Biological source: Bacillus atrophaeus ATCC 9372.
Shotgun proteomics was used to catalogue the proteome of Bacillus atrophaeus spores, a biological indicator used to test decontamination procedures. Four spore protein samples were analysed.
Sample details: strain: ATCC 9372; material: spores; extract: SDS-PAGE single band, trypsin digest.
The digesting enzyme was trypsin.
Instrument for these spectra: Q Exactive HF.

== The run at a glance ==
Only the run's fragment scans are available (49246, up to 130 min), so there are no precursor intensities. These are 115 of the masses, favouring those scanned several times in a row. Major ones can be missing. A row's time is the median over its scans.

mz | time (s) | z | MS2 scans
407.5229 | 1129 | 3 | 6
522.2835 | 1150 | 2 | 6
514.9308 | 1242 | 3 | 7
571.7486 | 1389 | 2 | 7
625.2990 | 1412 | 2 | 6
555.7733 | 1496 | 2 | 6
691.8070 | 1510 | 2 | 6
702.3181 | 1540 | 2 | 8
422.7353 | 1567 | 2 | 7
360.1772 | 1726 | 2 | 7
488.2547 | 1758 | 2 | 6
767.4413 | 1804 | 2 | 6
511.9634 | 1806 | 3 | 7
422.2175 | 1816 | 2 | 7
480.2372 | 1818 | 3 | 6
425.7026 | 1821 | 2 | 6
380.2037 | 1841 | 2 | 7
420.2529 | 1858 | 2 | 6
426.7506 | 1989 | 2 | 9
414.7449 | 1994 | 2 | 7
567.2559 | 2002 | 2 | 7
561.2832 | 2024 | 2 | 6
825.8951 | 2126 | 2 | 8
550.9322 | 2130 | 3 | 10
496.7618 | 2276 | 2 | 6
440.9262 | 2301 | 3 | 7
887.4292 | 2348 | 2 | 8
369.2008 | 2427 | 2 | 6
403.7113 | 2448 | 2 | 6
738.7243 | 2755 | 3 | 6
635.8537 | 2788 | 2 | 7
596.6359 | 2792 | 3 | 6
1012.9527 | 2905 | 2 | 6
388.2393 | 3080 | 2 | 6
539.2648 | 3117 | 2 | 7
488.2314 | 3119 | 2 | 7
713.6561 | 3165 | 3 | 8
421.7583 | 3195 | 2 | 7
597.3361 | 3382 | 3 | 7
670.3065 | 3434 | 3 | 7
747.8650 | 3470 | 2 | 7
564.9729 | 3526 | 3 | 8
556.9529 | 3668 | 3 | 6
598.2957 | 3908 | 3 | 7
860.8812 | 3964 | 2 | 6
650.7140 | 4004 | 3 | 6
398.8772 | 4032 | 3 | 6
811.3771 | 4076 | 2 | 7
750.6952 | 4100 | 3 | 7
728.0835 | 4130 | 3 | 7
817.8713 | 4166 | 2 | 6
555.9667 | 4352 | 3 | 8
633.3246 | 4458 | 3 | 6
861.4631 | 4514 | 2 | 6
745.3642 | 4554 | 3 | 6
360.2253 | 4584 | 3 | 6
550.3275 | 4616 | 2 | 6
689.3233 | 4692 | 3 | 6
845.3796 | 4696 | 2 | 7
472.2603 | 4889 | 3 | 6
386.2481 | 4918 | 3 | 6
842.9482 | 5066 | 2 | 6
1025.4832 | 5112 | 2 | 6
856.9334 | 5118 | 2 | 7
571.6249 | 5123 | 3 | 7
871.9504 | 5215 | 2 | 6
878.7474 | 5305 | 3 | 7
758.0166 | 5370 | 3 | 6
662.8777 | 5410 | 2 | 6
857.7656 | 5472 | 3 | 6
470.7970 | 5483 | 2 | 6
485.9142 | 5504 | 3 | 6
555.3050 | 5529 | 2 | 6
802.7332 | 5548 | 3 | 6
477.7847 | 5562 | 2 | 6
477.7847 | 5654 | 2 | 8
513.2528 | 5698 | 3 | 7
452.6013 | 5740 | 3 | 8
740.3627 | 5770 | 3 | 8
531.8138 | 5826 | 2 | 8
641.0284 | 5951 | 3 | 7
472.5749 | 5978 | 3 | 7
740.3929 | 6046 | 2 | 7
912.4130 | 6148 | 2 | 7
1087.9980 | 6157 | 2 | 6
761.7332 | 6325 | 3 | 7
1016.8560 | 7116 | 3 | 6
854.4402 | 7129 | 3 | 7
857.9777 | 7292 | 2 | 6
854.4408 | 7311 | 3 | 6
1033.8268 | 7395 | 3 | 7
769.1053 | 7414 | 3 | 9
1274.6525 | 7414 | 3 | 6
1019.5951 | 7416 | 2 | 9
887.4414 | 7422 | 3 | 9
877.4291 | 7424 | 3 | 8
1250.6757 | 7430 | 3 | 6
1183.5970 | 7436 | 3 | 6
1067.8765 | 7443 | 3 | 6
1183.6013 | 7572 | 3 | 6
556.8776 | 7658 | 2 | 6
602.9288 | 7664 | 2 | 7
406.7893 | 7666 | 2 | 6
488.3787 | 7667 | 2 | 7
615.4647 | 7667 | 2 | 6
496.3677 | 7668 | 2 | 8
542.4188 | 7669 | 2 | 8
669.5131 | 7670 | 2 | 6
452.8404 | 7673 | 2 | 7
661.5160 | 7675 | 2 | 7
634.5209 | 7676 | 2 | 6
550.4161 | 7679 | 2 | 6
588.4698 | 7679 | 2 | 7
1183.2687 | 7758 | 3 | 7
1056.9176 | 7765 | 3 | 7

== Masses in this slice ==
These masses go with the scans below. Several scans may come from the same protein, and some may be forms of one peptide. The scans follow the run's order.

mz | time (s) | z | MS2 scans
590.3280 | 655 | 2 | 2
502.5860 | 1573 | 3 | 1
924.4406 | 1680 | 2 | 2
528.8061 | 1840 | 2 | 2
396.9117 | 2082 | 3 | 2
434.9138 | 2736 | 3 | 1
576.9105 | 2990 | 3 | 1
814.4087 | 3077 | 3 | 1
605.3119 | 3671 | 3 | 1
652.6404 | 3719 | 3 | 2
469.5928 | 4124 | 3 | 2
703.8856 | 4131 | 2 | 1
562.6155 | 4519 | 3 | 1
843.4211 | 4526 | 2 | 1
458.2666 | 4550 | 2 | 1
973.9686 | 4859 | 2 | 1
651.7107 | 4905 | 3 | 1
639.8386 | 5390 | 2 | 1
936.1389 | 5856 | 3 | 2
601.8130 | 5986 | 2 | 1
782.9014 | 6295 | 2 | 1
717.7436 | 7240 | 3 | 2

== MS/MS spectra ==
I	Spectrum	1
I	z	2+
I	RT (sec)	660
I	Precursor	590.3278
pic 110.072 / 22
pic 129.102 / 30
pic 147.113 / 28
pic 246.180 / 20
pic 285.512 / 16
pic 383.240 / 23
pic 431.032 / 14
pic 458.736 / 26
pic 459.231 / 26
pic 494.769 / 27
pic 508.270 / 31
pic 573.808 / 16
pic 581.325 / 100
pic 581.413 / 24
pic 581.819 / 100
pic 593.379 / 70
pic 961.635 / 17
Proposed peptide: QENSKPIHVK
Reliability: strong
From: Lipoprotein (BATR1942_05175, A0ABN3Z962)
Identified fragments:
immonium H: 110.072
y1-H2O: 129.102
y1: 147.113
y2: 246.180
y3: 383.240
b8-H2O²⁺: 458.736
b8-NH3²⁺: 459.231
b9-H2O²⁺: 508.270
precursor-H2O²⁺: 581.325
precursor-NH3²⁺: 581.819
y5: 593.379

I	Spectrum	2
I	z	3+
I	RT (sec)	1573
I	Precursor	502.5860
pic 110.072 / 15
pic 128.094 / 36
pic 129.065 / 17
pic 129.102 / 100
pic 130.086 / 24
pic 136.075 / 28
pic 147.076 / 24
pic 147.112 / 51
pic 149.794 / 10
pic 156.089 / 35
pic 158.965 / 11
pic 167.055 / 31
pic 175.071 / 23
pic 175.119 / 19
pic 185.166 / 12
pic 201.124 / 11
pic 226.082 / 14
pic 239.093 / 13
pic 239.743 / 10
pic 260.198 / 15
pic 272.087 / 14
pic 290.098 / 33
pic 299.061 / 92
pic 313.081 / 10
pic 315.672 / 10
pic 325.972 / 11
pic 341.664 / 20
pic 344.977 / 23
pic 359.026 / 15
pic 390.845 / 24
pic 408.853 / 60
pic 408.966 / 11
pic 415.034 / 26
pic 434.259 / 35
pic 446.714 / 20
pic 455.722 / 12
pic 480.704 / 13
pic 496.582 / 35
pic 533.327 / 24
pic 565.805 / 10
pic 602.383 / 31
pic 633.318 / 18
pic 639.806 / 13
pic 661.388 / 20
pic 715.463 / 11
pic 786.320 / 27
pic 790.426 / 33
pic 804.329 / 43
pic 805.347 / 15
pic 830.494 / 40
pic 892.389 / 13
Proposed peptide: QDNETKEQVSSLK
Reliability: very strong
From: NAD kinase (ppnK, A0ABM5M019)
Identified fragments:
y1-H2O: 129.102
y1-NH3: 130.086
y1: 147.112
b2-H2O: 226.082
y2: 260.198
y4: 434.259
precursor-H2O³⁺: 496.582
y5: 533.327
y10-H2O²⁺: 565.805
y6: 661.388
y7: 790.426

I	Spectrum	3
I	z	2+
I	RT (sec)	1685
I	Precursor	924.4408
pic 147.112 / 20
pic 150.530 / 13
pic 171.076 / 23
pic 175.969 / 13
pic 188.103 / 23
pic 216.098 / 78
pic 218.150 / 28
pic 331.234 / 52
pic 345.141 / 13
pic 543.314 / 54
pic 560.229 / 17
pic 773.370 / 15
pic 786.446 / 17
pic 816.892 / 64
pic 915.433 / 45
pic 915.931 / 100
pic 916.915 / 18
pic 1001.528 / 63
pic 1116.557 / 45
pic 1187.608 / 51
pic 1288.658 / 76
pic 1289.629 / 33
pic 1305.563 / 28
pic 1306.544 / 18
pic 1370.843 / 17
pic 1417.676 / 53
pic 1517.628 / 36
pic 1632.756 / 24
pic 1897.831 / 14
Proposed peptide: NTSQETADNTSRPDIAK
Reliability: very strong
From: Lipoprotein (BATR1942_05175, A0ABN3Z962)
Identified fragments:
y1: 147.112
a2: 188.103
b2: 216.098
y2: 218.150
y3: 331.234
int(SQE): 345.141
y5: 543.314
b5: 560.229
y14²⁺: 773.370
y7: 786.446
y15²⁺: 816.892
precursor-H2O²⁺: 915.433
precursor-NH3²⁺: 915.931
y9: 1001.528
y10: 1116.557
y11: 1187.608
y12: 1288.658
b12: 1305.563
y13: 1417.676
b14: 1517.628
y15: 1632.756

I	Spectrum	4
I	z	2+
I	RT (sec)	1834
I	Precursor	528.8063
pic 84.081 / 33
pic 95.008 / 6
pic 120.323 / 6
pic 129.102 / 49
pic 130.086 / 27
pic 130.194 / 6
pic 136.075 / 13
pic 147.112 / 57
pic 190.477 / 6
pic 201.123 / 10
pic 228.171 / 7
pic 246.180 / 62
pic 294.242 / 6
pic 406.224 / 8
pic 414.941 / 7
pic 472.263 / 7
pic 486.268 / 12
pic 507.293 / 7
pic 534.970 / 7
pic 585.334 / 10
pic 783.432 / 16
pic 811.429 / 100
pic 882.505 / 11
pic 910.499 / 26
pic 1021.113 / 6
Proposed peptide: VTERVPEVK
Reliability: very strong
From: Lipoprotein (BATR1942_05175, A0ABN3Z962)
Identified fragments:
immonium K-NH3: 84.081
y1-H2O: 129.102
y1-NH3: 130.086
y1: 147.112
b2: 201.123
y2-H2O: 228.171
y2: 246.180
b4: 486.268
b5: 585.334
a7: 783.432
b7: 811.429
a8: 882.505
b8: 910.499

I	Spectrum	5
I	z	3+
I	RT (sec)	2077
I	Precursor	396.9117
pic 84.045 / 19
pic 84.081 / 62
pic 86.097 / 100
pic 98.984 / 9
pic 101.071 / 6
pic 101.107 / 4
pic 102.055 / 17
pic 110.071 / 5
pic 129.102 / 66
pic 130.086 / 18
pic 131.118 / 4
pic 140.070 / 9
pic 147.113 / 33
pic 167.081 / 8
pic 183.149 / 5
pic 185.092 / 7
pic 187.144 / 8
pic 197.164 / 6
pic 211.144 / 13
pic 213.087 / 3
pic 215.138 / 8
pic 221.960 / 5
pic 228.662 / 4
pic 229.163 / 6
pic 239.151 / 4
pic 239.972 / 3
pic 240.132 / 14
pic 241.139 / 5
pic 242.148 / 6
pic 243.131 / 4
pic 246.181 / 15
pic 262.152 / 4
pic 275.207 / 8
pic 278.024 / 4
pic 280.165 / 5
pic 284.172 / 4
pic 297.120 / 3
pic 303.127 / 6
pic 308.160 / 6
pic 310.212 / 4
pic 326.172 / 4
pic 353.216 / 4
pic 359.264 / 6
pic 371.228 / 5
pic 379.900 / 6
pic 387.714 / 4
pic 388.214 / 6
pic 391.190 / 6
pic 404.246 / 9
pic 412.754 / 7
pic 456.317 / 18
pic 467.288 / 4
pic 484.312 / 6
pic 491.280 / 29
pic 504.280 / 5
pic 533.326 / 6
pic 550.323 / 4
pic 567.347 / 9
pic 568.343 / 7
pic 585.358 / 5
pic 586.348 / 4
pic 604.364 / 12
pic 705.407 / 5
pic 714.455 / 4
Proposed peptide: KIEITLSEKK
Reliability: very strong
From: NAD kinase (ppnK, A0ABM5M019)
Identified fragments:
immonium E-H2O: 84.045
immonium K-NH3: 84.081
immonium L/I: 86.097
a1: 101.107
immonium E: 102.055
y1-H2O: 129.102
y1-NH3: 130.086
y1: 147.113
y2: 275.207
b3: 371.228
y3: 404.246
a4: 456.317
b4-NH3: 467.288
b4: 484.312
y4: 491.280
b5-H2O: 567.347
b5: 585.358
y5-H2O: 586.348
y5: 604.364
y6: 705.407

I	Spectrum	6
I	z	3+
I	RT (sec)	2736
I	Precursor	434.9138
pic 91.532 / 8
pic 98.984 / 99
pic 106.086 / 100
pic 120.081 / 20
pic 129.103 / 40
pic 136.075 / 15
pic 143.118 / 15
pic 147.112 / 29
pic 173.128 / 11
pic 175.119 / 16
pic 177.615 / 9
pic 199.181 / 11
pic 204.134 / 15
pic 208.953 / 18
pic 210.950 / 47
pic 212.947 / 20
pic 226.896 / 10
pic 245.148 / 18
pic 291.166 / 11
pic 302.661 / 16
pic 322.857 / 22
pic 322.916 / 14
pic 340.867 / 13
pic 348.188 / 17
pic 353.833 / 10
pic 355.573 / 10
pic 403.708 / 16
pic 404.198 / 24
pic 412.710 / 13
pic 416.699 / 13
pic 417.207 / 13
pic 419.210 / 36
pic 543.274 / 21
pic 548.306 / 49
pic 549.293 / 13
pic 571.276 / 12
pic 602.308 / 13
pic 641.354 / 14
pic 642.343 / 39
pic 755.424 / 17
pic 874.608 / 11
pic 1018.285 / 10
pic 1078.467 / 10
Proposed peptide: VKAEDVIISGSGK
Reliability: very strong
From: YhbE (BATR1942_02070, A0ABN3Z6F1)
Identified fragments:
y1-H2O: 129.103
y1: 147.112
y2: 204.134
y3: 291.166
y4: 348.188
y5-H2O: 417.207
b5: 543.274
y6: 548.306
b6: 642.343
b7: 755.424

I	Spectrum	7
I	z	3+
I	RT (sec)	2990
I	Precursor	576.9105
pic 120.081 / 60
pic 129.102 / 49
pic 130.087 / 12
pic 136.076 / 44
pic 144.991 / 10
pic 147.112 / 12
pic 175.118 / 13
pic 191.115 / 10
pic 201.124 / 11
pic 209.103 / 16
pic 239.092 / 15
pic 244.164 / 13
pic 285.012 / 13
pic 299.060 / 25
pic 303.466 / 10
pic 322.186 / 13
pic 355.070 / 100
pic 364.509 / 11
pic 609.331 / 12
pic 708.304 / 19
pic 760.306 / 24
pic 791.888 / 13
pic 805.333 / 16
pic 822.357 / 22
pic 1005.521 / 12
Proposed peptide: AHLYC[Carbamidomethyl]DFNSDETEK
Reliability: strong
From: NAD kinase (ppnK, A0ABM5M019)
Identified fragments:
immonium F: 120.081
y1-H2O: 129.102
y1-NH3: 130.087
immonium Y: 136.076
y1: 147.112
b2: 209.103
b3: 322.186
y6: 708.304
b6: 760.306
y7: 822.357

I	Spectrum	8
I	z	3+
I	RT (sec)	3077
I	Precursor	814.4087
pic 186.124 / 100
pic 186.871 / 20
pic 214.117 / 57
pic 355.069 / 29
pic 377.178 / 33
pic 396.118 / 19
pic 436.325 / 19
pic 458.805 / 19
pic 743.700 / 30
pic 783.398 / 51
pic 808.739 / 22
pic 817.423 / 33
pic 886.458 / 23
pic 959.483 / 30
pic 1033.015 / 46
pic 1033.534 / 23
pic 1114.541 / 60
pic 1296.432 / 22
Proposed peptide: NVYFFHKQDNETKEQVSSLK
Reliability: weak
From: NAD kinase (ppnK, A0ABM5M019), if the peptide is right
Identified fragments:
a2: 186.124
b2: 214.117
b3: 377.178
precursor-NH3³⁺: 808.739
y14²⁺: 817.423
y16²⁺: 959.483
y17²⁺: 1033.015
y18²⁺: 1114.541

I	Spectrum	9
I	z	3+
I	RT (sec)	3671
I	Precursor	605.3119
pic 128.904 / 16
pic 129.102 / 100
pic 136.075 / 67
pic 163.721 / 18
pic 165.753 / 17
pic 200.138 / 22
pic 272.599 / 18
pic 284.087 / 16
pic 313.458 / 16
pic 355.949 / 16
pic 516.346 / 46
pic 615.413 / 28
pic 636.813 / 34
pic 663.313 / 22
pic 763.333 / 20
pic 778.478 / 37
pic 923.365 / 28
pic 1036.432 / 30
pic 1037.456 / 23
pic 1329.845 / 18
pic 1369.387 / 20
Proposed peptide: TNFREDC[Carbamidomethyl]LYVGIAKK
Reliability: strong
From: NAD kinase (ppnK, A0ABM5M019)
Identified fragments:
y1-H2O: 129.102
immonium Y: 136.075
int(AK): 200.138
y5: 516.346
y6: 615.413
b6: 763.333
y7: 778.478
b7: 923.365
b8: 1036.432

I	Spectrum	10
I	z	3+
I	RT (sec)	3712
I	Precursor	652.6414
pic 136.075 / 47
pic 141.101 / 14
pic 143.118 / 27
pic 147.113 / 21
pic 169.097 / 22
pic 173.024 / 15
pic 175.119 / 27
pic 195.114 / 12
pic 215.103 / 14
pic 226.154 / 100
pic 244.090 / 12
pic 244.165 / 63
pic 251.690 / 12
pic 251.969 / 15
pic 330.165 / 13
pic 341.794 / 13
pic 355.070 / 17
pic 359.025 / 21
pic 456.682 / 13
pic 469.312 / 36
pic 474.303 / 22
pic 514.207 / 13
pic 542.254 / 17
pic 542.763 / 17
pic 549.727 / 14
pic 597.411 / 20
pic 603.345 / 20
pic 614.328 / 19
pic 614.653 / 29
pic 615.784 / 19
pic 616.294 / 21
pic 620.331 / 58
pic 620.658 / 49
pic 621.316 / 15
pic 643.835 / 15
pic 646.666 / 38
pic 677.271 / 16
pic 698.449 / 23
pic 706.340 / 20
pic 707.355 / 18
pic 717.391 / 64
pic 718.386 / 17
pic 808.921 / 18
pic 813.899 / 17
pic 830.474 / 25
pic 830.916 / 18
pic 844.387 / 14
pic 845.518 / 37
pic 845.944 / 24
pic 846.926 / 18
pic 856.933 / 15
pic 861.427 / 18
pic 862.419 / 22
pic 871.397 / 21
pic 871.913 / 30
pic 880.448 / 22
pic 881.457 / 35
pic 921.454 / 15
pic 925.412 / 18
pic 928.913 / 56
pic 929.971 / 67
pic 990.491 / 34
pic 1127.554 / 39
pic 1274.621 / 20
Proposed peptide: VDDTNHFHC[Carbamidomethyl]LNEVSIR
Reliability: very strong
From: NAD kinase (ppnK, A0ABM5M019)
Identified fragments:
y1: 175.119
b2: 215.103
y4: 474.303
y5: 603.345
y11²⁺: 706.340
y6: 717.391
y13²⁺: 813.899
y7: 830.474
y14²⁺: 871.397
y15²⁺: 928.913
y8: 990.491
y9: 1127.554
y10: 1274.621

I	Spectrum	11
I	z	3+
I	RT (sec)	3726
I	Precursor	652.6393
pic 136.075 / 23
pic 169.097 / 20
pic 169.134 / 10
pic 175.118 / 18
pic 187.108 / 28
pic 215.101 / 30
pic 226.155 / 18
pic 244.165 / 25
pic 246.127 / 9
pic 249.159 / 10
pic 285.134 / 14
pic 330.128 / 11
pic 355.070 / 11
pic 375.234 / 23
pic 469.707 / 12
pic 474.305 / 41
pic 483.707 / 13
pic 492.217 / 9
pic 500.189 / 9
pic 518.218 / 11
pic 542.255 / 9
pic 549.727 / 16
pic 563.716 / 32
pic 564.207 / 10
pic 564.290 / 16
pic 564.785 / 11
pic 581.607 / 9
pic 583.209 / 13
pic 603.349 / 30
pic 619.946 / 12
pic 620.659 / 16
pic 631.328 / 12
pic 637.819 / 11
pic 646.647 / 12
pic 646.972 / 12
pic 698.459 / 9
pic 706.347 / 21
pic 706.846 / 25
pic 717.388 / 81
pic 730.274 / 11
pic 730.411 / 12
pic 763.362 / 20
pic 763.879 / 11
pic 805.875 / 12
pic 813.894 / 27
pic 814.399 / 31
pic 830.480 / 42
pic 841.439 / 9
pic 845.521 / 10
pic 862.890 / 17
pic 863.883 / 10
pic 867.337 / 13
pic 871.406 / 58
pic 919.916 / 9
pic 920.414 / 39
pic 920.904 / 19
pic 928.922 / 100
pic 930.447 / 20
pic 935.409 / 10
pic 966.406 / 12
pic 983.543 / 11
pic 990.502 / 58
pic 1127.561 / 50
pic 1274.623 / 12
The same precursor as scan 10 and at about the same time. Recurring here: that scan's y7, y8, y9, y10, y11²⁺, y13²⁺, y14²⁺ and y15²⁺.
Proposed peptide: VDDTNHFHC[Carbamidomethyl]LNEVSIR
Reliability: very strong
From: NAD kinase (ppnK, A0ABM5M019)
Identified fragments:
y1: 175.118
a2: 187.108
b2: 215.101
int(HF): 285.134
b3: 330.128
y3: 375.234
y4: 474.305
b8²⁺: 483.707
b9²⁺: 563.716
y9²⁺: 564.290
y5: 603.349
y10²⁺: 637.819
precursor-NH3³⁺: 646.972
y11²⁺: 706.347
y11²⁺+i: 706.846
y6: 717.388
y12²⁺: 763.362
y13²⁺: 813.894
y13²⁺+i: 814.399
y7: 830.480
y14-NH3²⁺: 862.890
y14²⁺: 871.406
y15-H2O²⁺: 919.916
y15-NH3²⁺: 920.414
y15²⁺: 928.922
b8: 966.406
y8: 990.502
y9: 1127.561
y10: 1274.623

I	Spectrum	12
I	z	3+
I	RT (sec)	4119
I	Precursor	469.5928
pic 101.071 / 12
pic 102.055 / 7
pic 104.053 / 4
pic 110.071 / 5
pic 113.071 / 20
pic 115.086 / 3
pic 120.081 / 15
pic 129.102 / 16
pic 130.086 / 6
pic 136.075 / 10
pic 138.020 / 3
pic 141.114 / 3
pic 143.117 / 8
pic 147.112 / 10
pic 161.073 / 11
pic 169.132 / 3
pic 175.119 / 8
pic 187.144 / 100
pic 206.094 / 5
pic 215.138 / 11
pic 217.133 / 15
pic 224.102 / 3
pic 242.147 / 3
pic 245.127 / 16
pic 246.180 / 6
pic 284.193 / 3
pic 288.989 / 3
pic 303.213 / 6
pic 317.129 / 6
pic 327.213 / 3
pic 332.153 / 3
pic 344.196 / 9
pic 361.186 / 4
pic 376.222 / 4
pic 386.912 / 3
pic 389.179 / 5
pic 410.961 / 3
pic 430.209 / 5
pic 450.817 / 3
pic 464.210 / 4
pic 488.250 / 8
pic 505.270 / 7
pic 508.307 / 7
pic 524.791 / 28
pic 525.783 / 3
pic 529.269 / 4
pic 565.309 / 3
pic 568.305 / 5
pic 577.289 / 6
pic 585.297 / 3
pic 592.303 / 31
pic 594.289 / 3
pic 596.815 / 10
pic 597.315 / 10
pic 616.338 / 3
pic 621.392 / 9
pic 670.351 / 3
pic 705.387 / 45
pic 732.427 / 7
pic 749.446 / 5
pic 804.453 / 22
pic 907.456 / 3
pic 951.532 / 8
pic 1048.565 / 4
Proposed peptide: TLGSPFVLSSDRK
Reliability: very strong
From: NAD kinase (ppnK, A0ABM5M019)
Identified fragments:
immonium F: 120.081
y1-H2O: 129.102
y1-NH3: 130.086
y1: 147.112
a2: 187.144
b2: 215.138
int(PF-CO): 217.133
int(PF): 245.127
y2: 303.213
y6-H2O²⁺: 344.196
int(GSPF): 389.179
y4-NH3: 488.250
y4: 505.270
y9²⁺: 524.791
y10²⁺: 568.305
b6-H2O: 585.297
y5: 592.303
y11²⁺: 596.815
y11²⁺+i: 597.315
y6: 705.387
y7: 804.453
y8: 951.532
y9: 1048.565

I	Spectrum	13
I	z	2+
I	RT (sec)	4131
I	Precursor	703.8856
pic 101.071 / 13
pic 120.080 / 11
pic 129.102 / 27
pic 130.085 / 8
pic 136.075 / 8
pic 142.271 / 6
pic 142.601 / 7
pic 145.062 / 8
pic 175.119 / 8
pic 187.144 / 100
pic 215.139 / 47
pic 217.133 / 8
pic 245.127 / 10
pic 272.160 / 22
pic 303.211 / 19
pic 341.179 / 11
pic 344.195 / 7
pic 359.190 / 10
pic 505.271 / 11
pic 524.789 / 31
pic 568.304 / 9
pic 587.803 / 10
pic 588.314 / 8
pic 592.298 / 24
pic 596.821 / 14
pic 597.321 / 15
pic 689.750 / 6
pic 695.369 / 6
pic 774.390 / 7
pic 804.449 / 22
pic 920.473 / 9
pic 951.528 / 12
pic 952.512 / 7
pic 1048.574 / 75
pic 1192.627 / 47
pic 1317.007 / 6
The same neutral mass as scan 12, in a different charge state and at about the same time. Shared peaks include scan 12's y4, y5, y7, y8, y9, y9²⁺, y10²⁺ and y11²⁺.
Proposed peptide: TLGSPFVLSSDRK
Reliability: very strong
From: NAD kinase (ppnK, A0ABM5M019)
Identified fragments:
immonium F: 120.080
y1-H2O: 129.102
y1-NH3: 130.085
int(GS): 145.062
a2: 187.144
b2: 215.139
int(PF-CO): 217.133
int(PF): 245.127
b3: 272.160
y2: 303.211
b4-H2O: 341.179
y6-H2O²⁺: 344.195
b4: 359.190
y4: 505.271
y9²⁺: 524.789
y10²⁺: 568.304
y11-NH3²⁺: 588.314
y5: 592.298
y11²⁺: 596.821
y11²⁺+i: 597.321
precursor-NH3²⁺: 695.369
y7: 804.449
y8: 951.528
y9: 1048.574
y11: 1192.627

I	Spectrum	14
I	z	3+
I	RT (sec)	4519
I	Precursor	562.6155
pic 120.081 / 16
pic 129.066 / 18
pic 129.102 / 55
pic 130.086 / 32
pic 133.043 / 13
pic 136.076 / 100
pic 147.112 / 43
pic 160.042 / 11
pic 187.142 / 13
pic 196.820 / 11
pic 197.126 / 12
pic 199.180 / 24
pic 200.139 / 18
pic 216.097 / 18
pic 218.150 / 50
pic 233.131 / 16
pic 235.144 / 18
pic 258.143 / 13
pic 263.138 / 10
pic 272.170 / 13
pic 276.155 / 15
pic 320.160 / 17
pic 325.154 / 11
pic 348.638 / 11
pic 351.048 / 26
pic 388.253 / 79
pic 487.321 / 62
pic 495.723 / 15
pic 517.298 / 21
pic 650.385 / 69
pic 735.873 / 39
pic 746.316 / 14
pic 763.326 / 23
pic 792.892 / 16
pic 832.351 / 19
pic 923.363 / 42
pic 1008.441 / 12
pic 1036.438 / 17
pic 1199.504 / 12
Compared with scan 9, the neutral mass is about 128.09 Da lighter. Recurring here: scan 9's b6, b7 and b8. Shifted by that mass: scan 9's y5 to 388.253 (y4 here), y6 to 487.321 (y5 here), y7 to 650.385 (y6 here).
Proposed peptide: TNFREDC[Carbamidomethyl]LYVGIAK
Reliability: very strong
From: NAD kinase (ppnK, A0ABM5M019)
Identified fragments:
immonium F: 120.081
y1-H2O: 129.102
y1-NH3: 130.086
immonium C(cam): 133.043
immonium Y: 136.076
y1: 147.112
y2-H2O: 200.139
b2: 216.097
y2: 218.150
int(YV-CO): 235.144
int(YV): 263.138
int(YVG): 320.160
y4: 388.253
y5: 487.321
y6: 650.385
y12²⁺: 735.873
b6-NH3: 746.316
b6: 763.326
y13²⁺: 792.892
b7: 923.363
b8: 1036.438
b9: 1199.504

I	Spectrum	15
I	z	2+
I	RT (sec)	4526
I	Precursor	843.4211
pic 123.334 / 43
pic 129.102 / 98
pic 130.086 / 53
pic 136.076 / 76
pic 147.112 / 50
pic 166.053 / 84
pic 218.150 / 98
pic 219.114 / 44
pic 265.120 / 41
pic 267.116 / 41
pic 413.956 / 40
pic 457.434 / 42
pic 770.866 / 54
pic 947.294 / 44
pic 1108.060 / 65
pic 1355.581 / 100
Proposed peptide: TNFREDC[Carbamidomethyl]LYVGIAK
Reliability: weak
From: NAD kinase (ppnK, A0ABM5M019), if the peptide is right
Identified fragments:
y1-H2O: 129.102
y1-NH3: 130.086
immonium Y: 136.076
y1: 147.112
y2: 218.150
b11: 1355.581

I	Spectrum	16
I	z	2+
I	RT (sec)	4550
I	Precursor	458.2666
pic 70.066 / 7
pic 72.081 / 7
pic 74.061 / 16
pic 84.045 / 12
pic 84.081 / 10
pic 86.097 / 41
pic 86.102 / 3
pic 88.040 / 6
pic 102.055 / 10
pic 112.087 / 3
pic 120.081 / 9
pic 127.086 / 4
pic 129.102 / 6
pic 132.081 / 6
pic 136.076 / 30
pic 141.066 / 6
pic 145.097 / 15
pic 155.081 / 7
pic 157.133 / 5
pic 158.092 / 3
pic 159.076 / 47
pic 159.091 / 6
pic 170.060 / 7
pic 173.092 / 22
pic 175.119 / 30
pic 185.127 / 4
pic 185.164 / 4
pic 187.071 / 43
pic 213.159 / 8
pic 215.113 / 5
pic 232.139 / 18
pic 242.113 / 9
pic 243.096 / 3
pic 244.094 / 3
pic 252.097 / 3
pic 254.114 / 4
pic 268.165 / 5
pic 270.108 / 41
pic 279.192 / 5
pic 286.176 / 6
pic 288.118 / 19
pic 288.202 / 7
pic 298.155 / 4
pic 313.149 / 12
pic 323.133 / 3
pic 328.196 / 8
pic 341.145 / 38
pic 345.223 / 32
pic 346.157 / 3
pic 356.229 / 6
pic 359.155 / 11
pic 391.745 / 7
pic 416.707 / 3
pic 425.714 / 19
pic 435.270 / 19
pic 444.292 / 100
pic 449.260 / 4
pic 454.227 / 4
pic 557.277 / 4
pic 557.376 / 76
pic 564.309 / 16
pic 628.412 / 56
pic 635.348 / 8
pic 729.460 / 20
Proposed peptide: DATAIVLGR
Reliability: very strong
From: Lipoprotein (BATR1942_05175, A0ABN3Z962)
Identified fragments:
immonium V: 72.081
immonium T: 74.061
immonium L/I: 86.097
a1: 88.040
immonium R-NH3: 112.087
int(AT-CO): 145.097
int(AT-H2O): 155.081
int(AI-CO): 157.133
y1-NH3: 158.092
a2: 159.076
int(AT): 173.092
y1: 175.119
int(AI): 185.127
int(IV-CO): 185.164
b2: 187.071
int(IV): 213.159
y2-NH3: 215.113
y2: 232.139
int(TAI-H2O): 268.165
b3-H2O: 270.108
y5²⁺: 279.192
int(TAI): 286.176
b3: 288.118
y3-NH3: 328.196
b4-H2O: 341.145
y3: 345.223
y7-H2O²⁺: 356.229
b4: 359.155
y8-H2O²⁺: 391.745
y4: 444.292
precursor-H2O²⁺: 449.260
b5-H2O: 454.227
y5: 557.376
y6: 628.412
y7: 729.460

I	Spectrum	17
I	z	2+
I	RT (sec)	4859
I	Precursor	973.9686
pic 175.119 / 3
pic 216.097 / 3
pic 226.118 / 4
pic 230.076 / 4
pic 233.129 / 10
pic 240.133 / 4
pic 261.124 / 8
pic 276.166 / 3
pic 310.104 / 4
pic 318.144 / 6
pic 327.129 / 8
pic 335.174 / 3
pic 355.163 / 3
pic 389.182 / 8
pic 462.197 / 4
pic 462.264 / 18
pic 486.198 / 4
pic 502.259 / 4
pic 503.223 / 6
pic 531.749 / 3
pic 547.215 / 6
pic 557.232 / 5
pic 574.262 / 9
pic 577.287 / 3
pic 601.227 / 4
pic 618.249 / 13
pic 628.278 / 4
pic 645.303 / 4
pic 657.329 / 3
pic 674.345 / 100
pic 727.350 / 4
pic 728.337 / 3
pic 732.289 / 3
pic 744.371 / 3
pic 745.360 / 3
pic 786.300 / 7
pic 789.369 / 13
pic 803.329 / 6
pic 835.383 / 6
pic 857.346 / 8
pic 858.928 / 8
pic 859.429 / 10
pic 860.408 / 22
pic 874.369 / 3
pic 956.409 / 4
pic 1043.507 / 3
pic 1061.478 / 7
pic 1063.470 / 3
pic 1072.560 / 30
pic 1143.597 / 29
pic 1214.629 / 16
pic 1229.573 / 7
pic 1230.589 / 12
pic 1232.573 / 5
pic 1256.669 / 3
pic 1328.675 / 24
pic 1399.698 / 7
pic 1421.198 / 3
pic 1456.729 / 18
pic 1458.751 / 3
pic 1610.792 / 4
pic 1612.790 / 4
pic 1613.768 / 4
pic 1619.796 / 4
Proposed peptide: NDPYGANAAVIADPDTVSR as its M+1 isotope
Reliability: very strong
From: Lipoprotein (BATR1942_05175, A0ABN3Z962)
Identified fragments:
y1: 175.119
b2: 230.076
int(PY-CO): 233.129
int(PY): 261.124
b3-NH3: 310.104
int(PYG): 318.144
b3: 327.129
int(PYGA): 389.182
y4: 462.264
int(PYGAN): 503.223
b5: 547.215
int(PYGANA): 574.262
y5: 577.287
b6-NH3: 601.227
b6: 618.249
y6: 674.345
b7: 732.289
b8-NH3: 786.300
y7: 789.369
b8: 803.329
b9-NH3: 857.346
y17²⁺: 858.928
y17²⁺+i: 859.429
y8: 860.408
b9: 874.369
b10-NH3: 956.409
y10: 1072.560
y11: 1143.597
y12: 1214.629
y13: 1328.675
y14: 1399.698
y15: 1456.729
y16: 1619.796

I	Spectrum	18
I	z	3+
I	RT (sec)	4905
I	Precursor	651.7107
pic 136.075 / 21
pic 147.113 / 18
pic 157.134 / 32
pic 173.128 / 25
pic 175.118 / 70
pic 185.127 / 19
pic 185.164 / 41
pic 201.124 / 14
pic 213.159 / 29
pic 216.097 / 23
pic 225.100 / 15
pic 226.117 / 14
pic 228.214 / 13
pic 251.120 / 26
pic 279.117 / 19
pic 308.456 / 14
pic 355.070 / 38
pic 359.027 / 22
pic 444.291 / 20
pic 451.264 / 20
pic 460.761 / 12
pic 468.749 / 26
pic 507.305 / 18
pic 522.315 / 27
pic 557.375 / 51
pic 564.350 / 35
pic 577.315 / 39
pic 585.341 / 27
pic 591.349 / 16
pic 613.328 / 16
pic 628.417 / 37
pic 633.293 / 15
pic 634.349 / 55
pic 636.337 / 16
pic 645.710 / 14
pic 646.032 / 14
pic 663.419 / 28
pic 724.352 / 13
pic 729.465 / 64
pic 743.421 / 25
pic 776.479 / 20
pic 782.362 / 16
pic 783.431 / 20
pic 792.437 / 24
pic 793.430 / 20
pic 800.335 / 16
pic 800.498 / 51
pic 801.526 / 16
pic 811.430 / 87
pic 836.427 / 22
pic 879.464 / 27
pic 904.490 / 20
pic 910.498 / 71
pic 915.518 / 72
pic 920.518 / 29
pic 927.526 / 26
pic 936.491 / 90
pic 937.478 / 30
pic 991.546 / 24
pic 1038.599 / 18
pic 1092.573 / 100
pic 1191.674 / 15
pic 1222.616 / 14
Compared with scan 4, this peptide measures about 896.51 Da heavier. Recurring here: that scan's b2, b5, b7 and b8.
Proposed peptide: VTERVPEVKDATAIVLGR
Reliability: very strong
From: Lipoprotein (BATR1942_05175, A0ABN3Z962)
Identified fragments:
a2: 173.128
y1: 175.118
b2: 201.124
y4: 444.291
y10²⁺: 522.315
y5: 557.375
b10²⁺: 577.315
b5: 585.341
y6: 628.417
precursor-H2O³⁺: 645.710
precursor-NH3³⁺: 646.032
y7: 729.465
a7: 783.431
b7-H2O: 793.430
y8: 800.498
b7: 811.430
b8: 910.498
y9: 915.518
y17²⁺: 927.526
b9: 1038.599
Looks chimeric with: HSIIIVAEGVGSGVEFGKR, charge 3, m/z 652.36; its peaks: b2 225.100, b4 451.264, y4 507.305, b5 564.350, b6 663.419, y7 792.437, y8 879.464, b9 920.518, y9 936.491, y11 1092.573

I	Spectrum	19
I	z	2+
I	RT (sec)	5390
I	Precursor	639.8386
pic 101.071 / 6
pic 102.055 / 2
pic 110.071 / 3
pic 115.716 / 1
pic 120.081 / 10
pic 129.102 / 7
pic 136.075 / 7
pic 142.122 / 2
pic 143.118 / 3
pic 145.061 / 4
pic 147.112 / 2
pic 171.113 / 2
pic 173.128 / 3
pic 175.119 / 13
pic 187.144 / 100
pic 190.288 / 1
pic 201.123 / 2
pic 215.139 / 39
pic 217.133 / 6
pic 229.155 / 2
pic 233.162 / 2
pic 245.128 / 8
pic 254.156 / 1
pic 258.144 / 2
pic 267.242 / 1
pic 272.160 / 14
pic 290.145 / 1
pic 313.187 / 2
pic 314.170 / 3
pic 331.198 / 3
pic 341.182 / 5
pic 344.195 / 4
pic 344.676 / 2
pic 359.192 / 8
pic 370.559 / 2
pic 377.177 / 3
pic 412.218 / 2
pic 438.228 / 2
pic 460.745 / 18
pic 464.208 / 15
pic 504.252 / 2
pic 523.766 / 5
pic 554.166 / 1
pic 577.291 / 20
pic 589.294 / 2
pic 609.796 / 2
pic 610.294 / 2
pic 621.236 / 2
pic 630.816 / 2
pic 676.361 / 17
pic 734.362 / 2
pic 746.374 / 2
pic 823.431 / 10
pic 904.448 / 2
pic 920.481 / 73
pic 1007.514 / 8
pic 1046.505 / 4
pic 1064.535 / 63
Compared with scan 12, this peptide measures about 128.09 Da lighter. The peaks in common include that scan's b2. Moved by the same mass: that scan's y2 to 175.119 (y1 here), y4 to 377.177 (y3 here), y5 to 464.208 (y4 here), y6 to 577.291 (y5 here), y7 to 676.361 (y6 here).
Proposed peptide: TLGSPFVLSSDR
Reliability: very strong
From: NAD kinase (ppnK, A0ABM5M019)
Identified fragments:
immonium F: 120.081
int(LG-CO): 143.118
int(GS): 145.061
int(LG): 171.113
int(LS-CO): 173.128
y1: 175.119
a2: 187.144
int(LS): 201.123
b2: 215.139
int(PF-CO): 217.133
int(PF): 245.128
int(LGS): 258.144
b3: 272.160
y2: 290.145
a4: 331.198
b4-H2O: 341.182
int(PFV): 344.195
b4: 359.192
y3: 377.177
y7²⁺: 412.218
y8²⁺: 460.745
y4: 464.208
y10-H2O²⁺: 523.766
y5: 577.291
y6: 676.361
y7: 823.431
y8: 920.481
y9: 1007.514
y10: 1064.535

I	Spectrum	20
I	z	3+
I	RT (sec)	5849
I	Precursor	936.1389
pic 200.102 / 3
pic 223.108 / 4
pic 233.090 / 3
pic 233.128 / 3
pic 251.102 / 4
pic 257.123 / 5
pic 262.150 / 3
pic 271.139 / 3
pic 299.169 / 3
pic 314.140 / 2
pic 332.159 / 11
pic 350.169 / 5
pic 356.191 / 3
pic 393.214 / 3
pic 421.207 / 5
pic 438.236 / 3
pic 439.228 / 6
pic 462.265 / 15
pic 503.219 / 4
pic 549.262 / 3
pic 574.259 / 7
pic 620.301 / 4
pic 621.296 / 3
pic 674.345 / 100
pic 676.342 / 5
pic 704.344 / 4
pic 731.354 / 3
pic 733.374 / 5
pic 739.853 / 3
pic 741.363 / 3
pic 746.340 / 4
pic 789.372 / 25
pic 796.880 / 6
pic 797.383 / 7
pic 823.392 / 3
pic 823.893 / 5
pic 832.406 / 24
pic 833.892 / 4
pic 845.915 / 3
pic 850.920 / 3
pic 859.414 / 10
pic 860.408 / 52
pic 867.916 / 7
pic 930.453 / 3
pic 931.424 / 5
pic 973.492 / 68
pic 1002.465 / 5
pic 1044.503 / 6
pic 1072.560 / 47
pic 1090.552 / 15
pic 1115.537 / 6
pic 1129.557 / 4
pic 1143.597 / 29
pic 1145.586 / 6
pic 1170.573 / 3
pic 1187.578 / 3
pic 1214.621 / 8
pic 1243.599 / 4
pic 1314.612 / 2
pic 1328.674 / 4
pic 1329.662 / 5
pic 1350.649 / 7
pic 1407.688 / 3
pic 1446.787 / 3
Proposed peptide: YSVAQALKNDPYGANAAVIADPDTVSR
Reliability: very strong
From: Lipoprotein (BATR1942_05175, A0ABN3Z962)
Identified fragments:
int(AQ): 200.102
a2: 223.108
b2-H2O: 233.090
b2: 251.102
int(ANA): 257.123
y2: 262.150
int(AQA): 271.139
int(VAQ): 299.169
b3-H2O: 332.159
b3: 350.169
int(NAAV): 356.191
a4: 393.214
b4: 421.207
y4: 462.265
int(PYGAN): 503.219
b5: 549.262
int(PYGANA): 574.259
b6: 620.301
y6: 674.345
b13²⁺: 704.344
b14-NH3²⁺: 731.354
b7: 733.374
b14²⁺: 739.853
y7: 789.372
b15²⁺: 796.880
b15²⁺+i: 797.383
b16-H2O²⁺: 823.392
b16-NH3²⁺: 823.893
b16²⁺: 832.406
b17-NH3²⁺: 859.414
y8: 860.408
b17²⁺: 867.916
precursor-NH3³⁺: 930.453
y9: 973.492
y10: 1072.560
b10: 1090.552
y22²⁺: 1129.557
y11: 1143.597
b11-NH3: 1170.573
y12: 1214.621
y13: 1328.674
b12: 1350.649
b13: 1407.688

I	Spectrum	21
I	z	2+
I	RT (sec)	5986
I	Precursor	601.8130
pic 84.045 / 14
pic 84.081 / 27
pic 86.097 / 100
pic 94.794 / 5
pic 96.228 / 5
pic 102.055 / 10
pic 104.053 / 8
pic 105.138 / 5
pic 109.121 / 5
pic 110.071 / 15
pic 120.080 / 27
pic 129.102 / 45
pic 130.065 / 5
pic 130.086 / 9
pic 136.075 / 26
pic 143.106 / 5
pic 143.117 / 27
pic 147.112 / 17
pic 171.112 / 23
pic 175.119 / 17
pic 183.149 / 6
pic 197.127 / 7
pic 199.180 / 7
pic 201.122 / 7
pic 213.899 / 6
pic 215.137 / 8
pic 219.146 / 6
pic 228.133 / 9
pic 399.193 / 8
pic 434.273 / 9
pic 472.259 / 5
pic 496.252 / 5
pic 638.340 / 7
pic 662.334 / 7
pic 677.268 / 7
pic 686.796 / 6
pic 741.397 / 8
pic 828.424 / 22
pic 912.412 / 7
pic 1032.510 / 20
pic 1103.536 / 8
Proposed peptide: VAGFSSFGGFVK
Reliability: very strong
From: YhbE (BATR1942_02070, A0ABN3Z6F1)
Identified fragments:
immonium K-NH3: 84.081
immonium F: 120.080
y1-H2O: 129.102
y1-NH3: 130.086
a2: 143.117
y1: 147.112
b2: 171.112
b3: 228.133
y8: 828.424
y10: 1032.510
y11: 1103.536

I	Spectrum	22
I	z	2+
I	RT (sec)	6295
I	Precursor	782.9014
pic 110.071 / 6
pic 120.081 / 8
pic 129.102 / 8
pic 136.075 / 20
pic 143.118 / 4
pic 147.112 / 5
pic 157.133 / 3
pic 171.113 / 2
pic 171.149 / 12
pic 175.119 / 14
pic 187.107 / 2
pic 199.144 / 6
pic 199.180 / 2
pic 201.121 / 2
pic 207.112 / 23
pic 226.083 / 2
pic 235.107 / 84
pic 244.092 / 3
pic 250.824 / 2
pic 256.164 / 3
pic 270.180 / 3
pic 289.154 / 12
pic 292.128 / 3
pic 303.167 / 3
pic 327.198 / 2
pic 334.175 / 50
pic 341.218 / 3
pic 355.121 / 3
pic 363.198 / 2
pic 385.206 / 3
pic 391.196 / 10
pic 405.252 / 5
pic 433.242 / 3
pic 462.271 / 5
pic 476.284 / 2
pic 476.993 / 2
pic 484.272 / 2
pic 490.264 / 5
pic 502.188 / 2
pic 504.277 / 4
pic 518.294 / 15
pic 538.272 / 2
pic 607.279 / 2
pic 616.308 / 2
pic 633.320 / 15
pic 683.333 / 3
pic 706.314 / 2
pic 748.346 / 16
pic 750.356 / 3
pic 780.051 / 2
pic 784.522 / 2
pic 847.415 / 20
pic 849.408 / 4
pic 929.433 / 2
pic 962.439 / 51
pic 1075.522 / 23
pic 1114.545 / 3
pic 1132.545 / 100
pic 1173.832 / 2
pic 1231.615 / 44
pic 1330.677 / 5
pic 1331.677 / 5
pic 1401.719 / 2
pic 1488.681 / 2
Proposed peptide: YAVVGIDVDDTLER
Reliability: strong
From: Lipoprotein (BATR1942_05175, A0ABN3Z962)
Identified fragments:
immonium Y: 136.075
int(AV-CO): 143.118
int(AV): 171.113
int(VV-CO): 171.149
y1: 175.119
int(VV): 199.144
a2: 207.112
b2: 235.107
int(VVG): 256.164
int(AVV): 270.180
b3: 334.175
int(VGID): 385.206
a4: 405.252
b4: 433.242
a5: 462.271
b5: 490.264
y4: 518.294
y9²⁺: 538.272
y11²⁺: 616.308
y5: 633.320
y6: 748.346
y7: 847.415
y8: 962.439
y9: 1075.522
y10-H2O: 1114.545
y10: 1132.545
y11: 1231.615
y12: 1330.677
y12+i: 1331.677
y13: 1401.719

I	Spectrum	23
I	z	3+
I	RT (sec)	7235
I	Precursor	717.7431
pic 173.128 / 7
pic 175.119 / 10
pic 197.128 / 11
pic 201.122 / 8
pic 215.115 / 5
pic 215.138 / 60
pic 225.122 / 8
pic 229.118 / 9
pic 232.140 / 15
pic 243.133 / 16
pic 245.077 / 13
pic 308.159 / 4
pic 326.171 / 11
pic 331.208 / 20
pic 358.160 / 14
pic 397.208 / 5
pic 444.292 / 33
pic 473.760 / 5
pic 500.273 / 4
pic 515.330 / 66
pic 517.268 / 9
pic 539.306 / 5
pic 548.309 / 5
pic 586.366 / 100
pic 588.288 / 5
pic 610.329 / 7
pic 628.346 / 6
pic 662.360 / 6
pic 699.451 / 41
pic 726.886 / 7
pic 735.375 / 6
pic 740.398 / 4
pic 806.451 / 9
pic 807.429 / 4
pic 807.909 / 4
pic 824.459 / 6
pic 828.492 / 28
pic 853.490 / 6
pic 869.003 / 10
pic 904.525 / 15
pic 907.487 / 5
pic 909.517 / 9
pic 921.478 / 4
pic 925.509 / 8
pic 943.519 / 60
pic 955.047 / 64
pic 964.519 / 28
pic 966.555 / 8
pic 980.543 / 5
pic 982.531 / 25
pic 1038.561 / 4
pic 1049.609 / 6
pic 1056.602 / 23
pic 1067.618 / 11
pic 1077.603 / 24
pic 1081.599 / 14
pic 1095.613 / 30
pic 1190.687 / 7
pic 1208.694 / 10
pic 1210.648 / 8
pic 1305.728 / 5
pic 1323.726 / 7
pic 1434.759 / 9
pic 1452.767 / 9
Proposed peptide: EITAGRPVTGILDELAAIVGR
Reliability: very strong
From: Lipoprotein (BATR1942_05175, A0ABN3Z962)
Identified fragments:
int(VT-CO): 173.128
y1: 175.119
int(PV): 197.128
int(VT): 201.122
y2-NH3: 215.115
a2: 215.138
b2-H2O: 225.122
int(LD): 229.118
y2: 232.140
b2: 243.133
int(DE): 245.077
b3-H2O: 326.171
y3: 331.208
int(LDE): 358.160
b4-H2O: 397.208
y4: 444.292
y5: 515.330
b11-H2O²⁺: 539.306
b11²⁺: 548.309
y6: 586.366
b6-H2O: 610.329
b6: 628.346
b13²⁺: 662.360
y7: 699.451
b14²⁺: 726.886
b8-H2O: 806.451
b8-NH3: 807.429
b8: 824.459
y8: 828.492
y17²⁺: 869.003
y18²⁺: 904.525
b9: 925.509
y9: 943.519
y19²⁺: 955.047
b10-H2O: 964.519
b20-NH3²⁺: 980.543
b10: 982.531
y10: 1056.602
a11: 1067.618
b11-H2O: 1077.603
b11: 1095.613
b12-H2O: 1190.687
b12: 1208.694
b13: 1323.726
b14-H2O: 1434.759
b14: 1452.767

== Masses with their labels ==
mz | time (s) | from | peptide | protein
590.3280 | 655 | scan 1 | QENSKPIHVK | Lipoprotein (A0ABN3Z962)
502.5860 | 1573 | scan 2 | QDNETKEQVSSLK | ppnK
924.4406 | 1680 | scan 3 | NTSQETADNTSRPDIAK | Lipoprotein (A0ABN3Z962)
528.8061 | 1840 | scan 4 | VTERVPEVK | Lipoprotein (A0ABN3Z962)
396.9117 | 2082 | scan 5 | KIEITLSEKK | ppnK
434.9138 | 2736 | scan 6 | VKAEDVIISGSGK | YhbE (A0ABN3Z6F1)
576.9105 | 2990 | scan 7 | AHLYC[Carbamidomethyl]DFNSDETEK | ppnK
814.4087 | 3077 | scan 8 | NVYFFHKQDNETKEQVSSLK (uncertain) | ppnK, if the peptide is right
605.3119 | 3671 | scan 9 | TNFREDC[Carbamidomethyl]LYVGIAKK | ppnK
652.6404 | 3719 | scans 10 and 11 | VDDTNHFHC[Carbamidomethyl]LNEVSIR | ppnK
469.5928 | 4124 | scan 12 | TLGSPFVLSSDRK | ppnK
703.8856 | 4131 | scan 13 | TLGSPFVLSSDRK | ppnK
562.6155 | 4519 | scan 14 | TNFREDC[Carbamidomethyl]LYVGIAK | ppnK
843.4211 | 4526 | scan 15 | TNFREDC[Carbamidomethyl]LYVGIAK (uncertain) | ppnK, if the peptide is right
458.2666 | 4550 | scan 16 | DATAIVLGR | Lipoprotein (A0ABN3Z962)
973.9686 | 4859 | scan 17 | NDPYGANAAVIADPDTVSR as its M+1 isotope | Lipoprotein (A0ABN3Z962)
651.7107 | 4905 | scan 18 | VTERVPEVKDATAIVLGR | Lipoprotein (A0ABN3Z962)
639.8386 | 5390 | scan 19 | TLGSPFVLSSDR | ppnK
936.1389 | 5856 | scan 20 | YSVAQALKNDPYGANAAVIADPDTVSR | Lipoprotein (A0ABN3Z962)
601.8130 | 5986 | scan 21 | VAGFSSFGGFVK | YhbE (A0ABN3Z6F1)
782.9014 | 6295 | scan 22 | YAVVGIDVDDTLER | Lipoprotein (A0ABN3Z962)
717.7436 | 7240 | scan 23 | EITAGRPVTGILDELAAIVGR | Lipoprotein (A0ABN3Z962)

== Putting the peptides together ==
- Scans 1, 3, 4, 16, 17, 18, 20, 22 and 23: 9 peptides of Lipoprotein (BATR1942_05175, A0ABN3Z962). These scans cover residues 35-61, 66-97, 105-131 and 138-158 of its 209 residues.
- Scans 2, 5, 7, 9, 10, 11, 12, 13, 14 and 19: 8 peptides of NAD kinase (ppnK, A0ABM5M019). These scans cover residues 14-26, 62-76, 79-92, 114-129, 197-209 and 238-247 of its 267 residues. Scans 8 and 15 may belong here too.
- Scans 6 and 21: 2 peptides of YhbE (BATR1942_02070, A0ABN3Z6F1). These scans cover residues 51-63 and 92-103 of its 236 residues.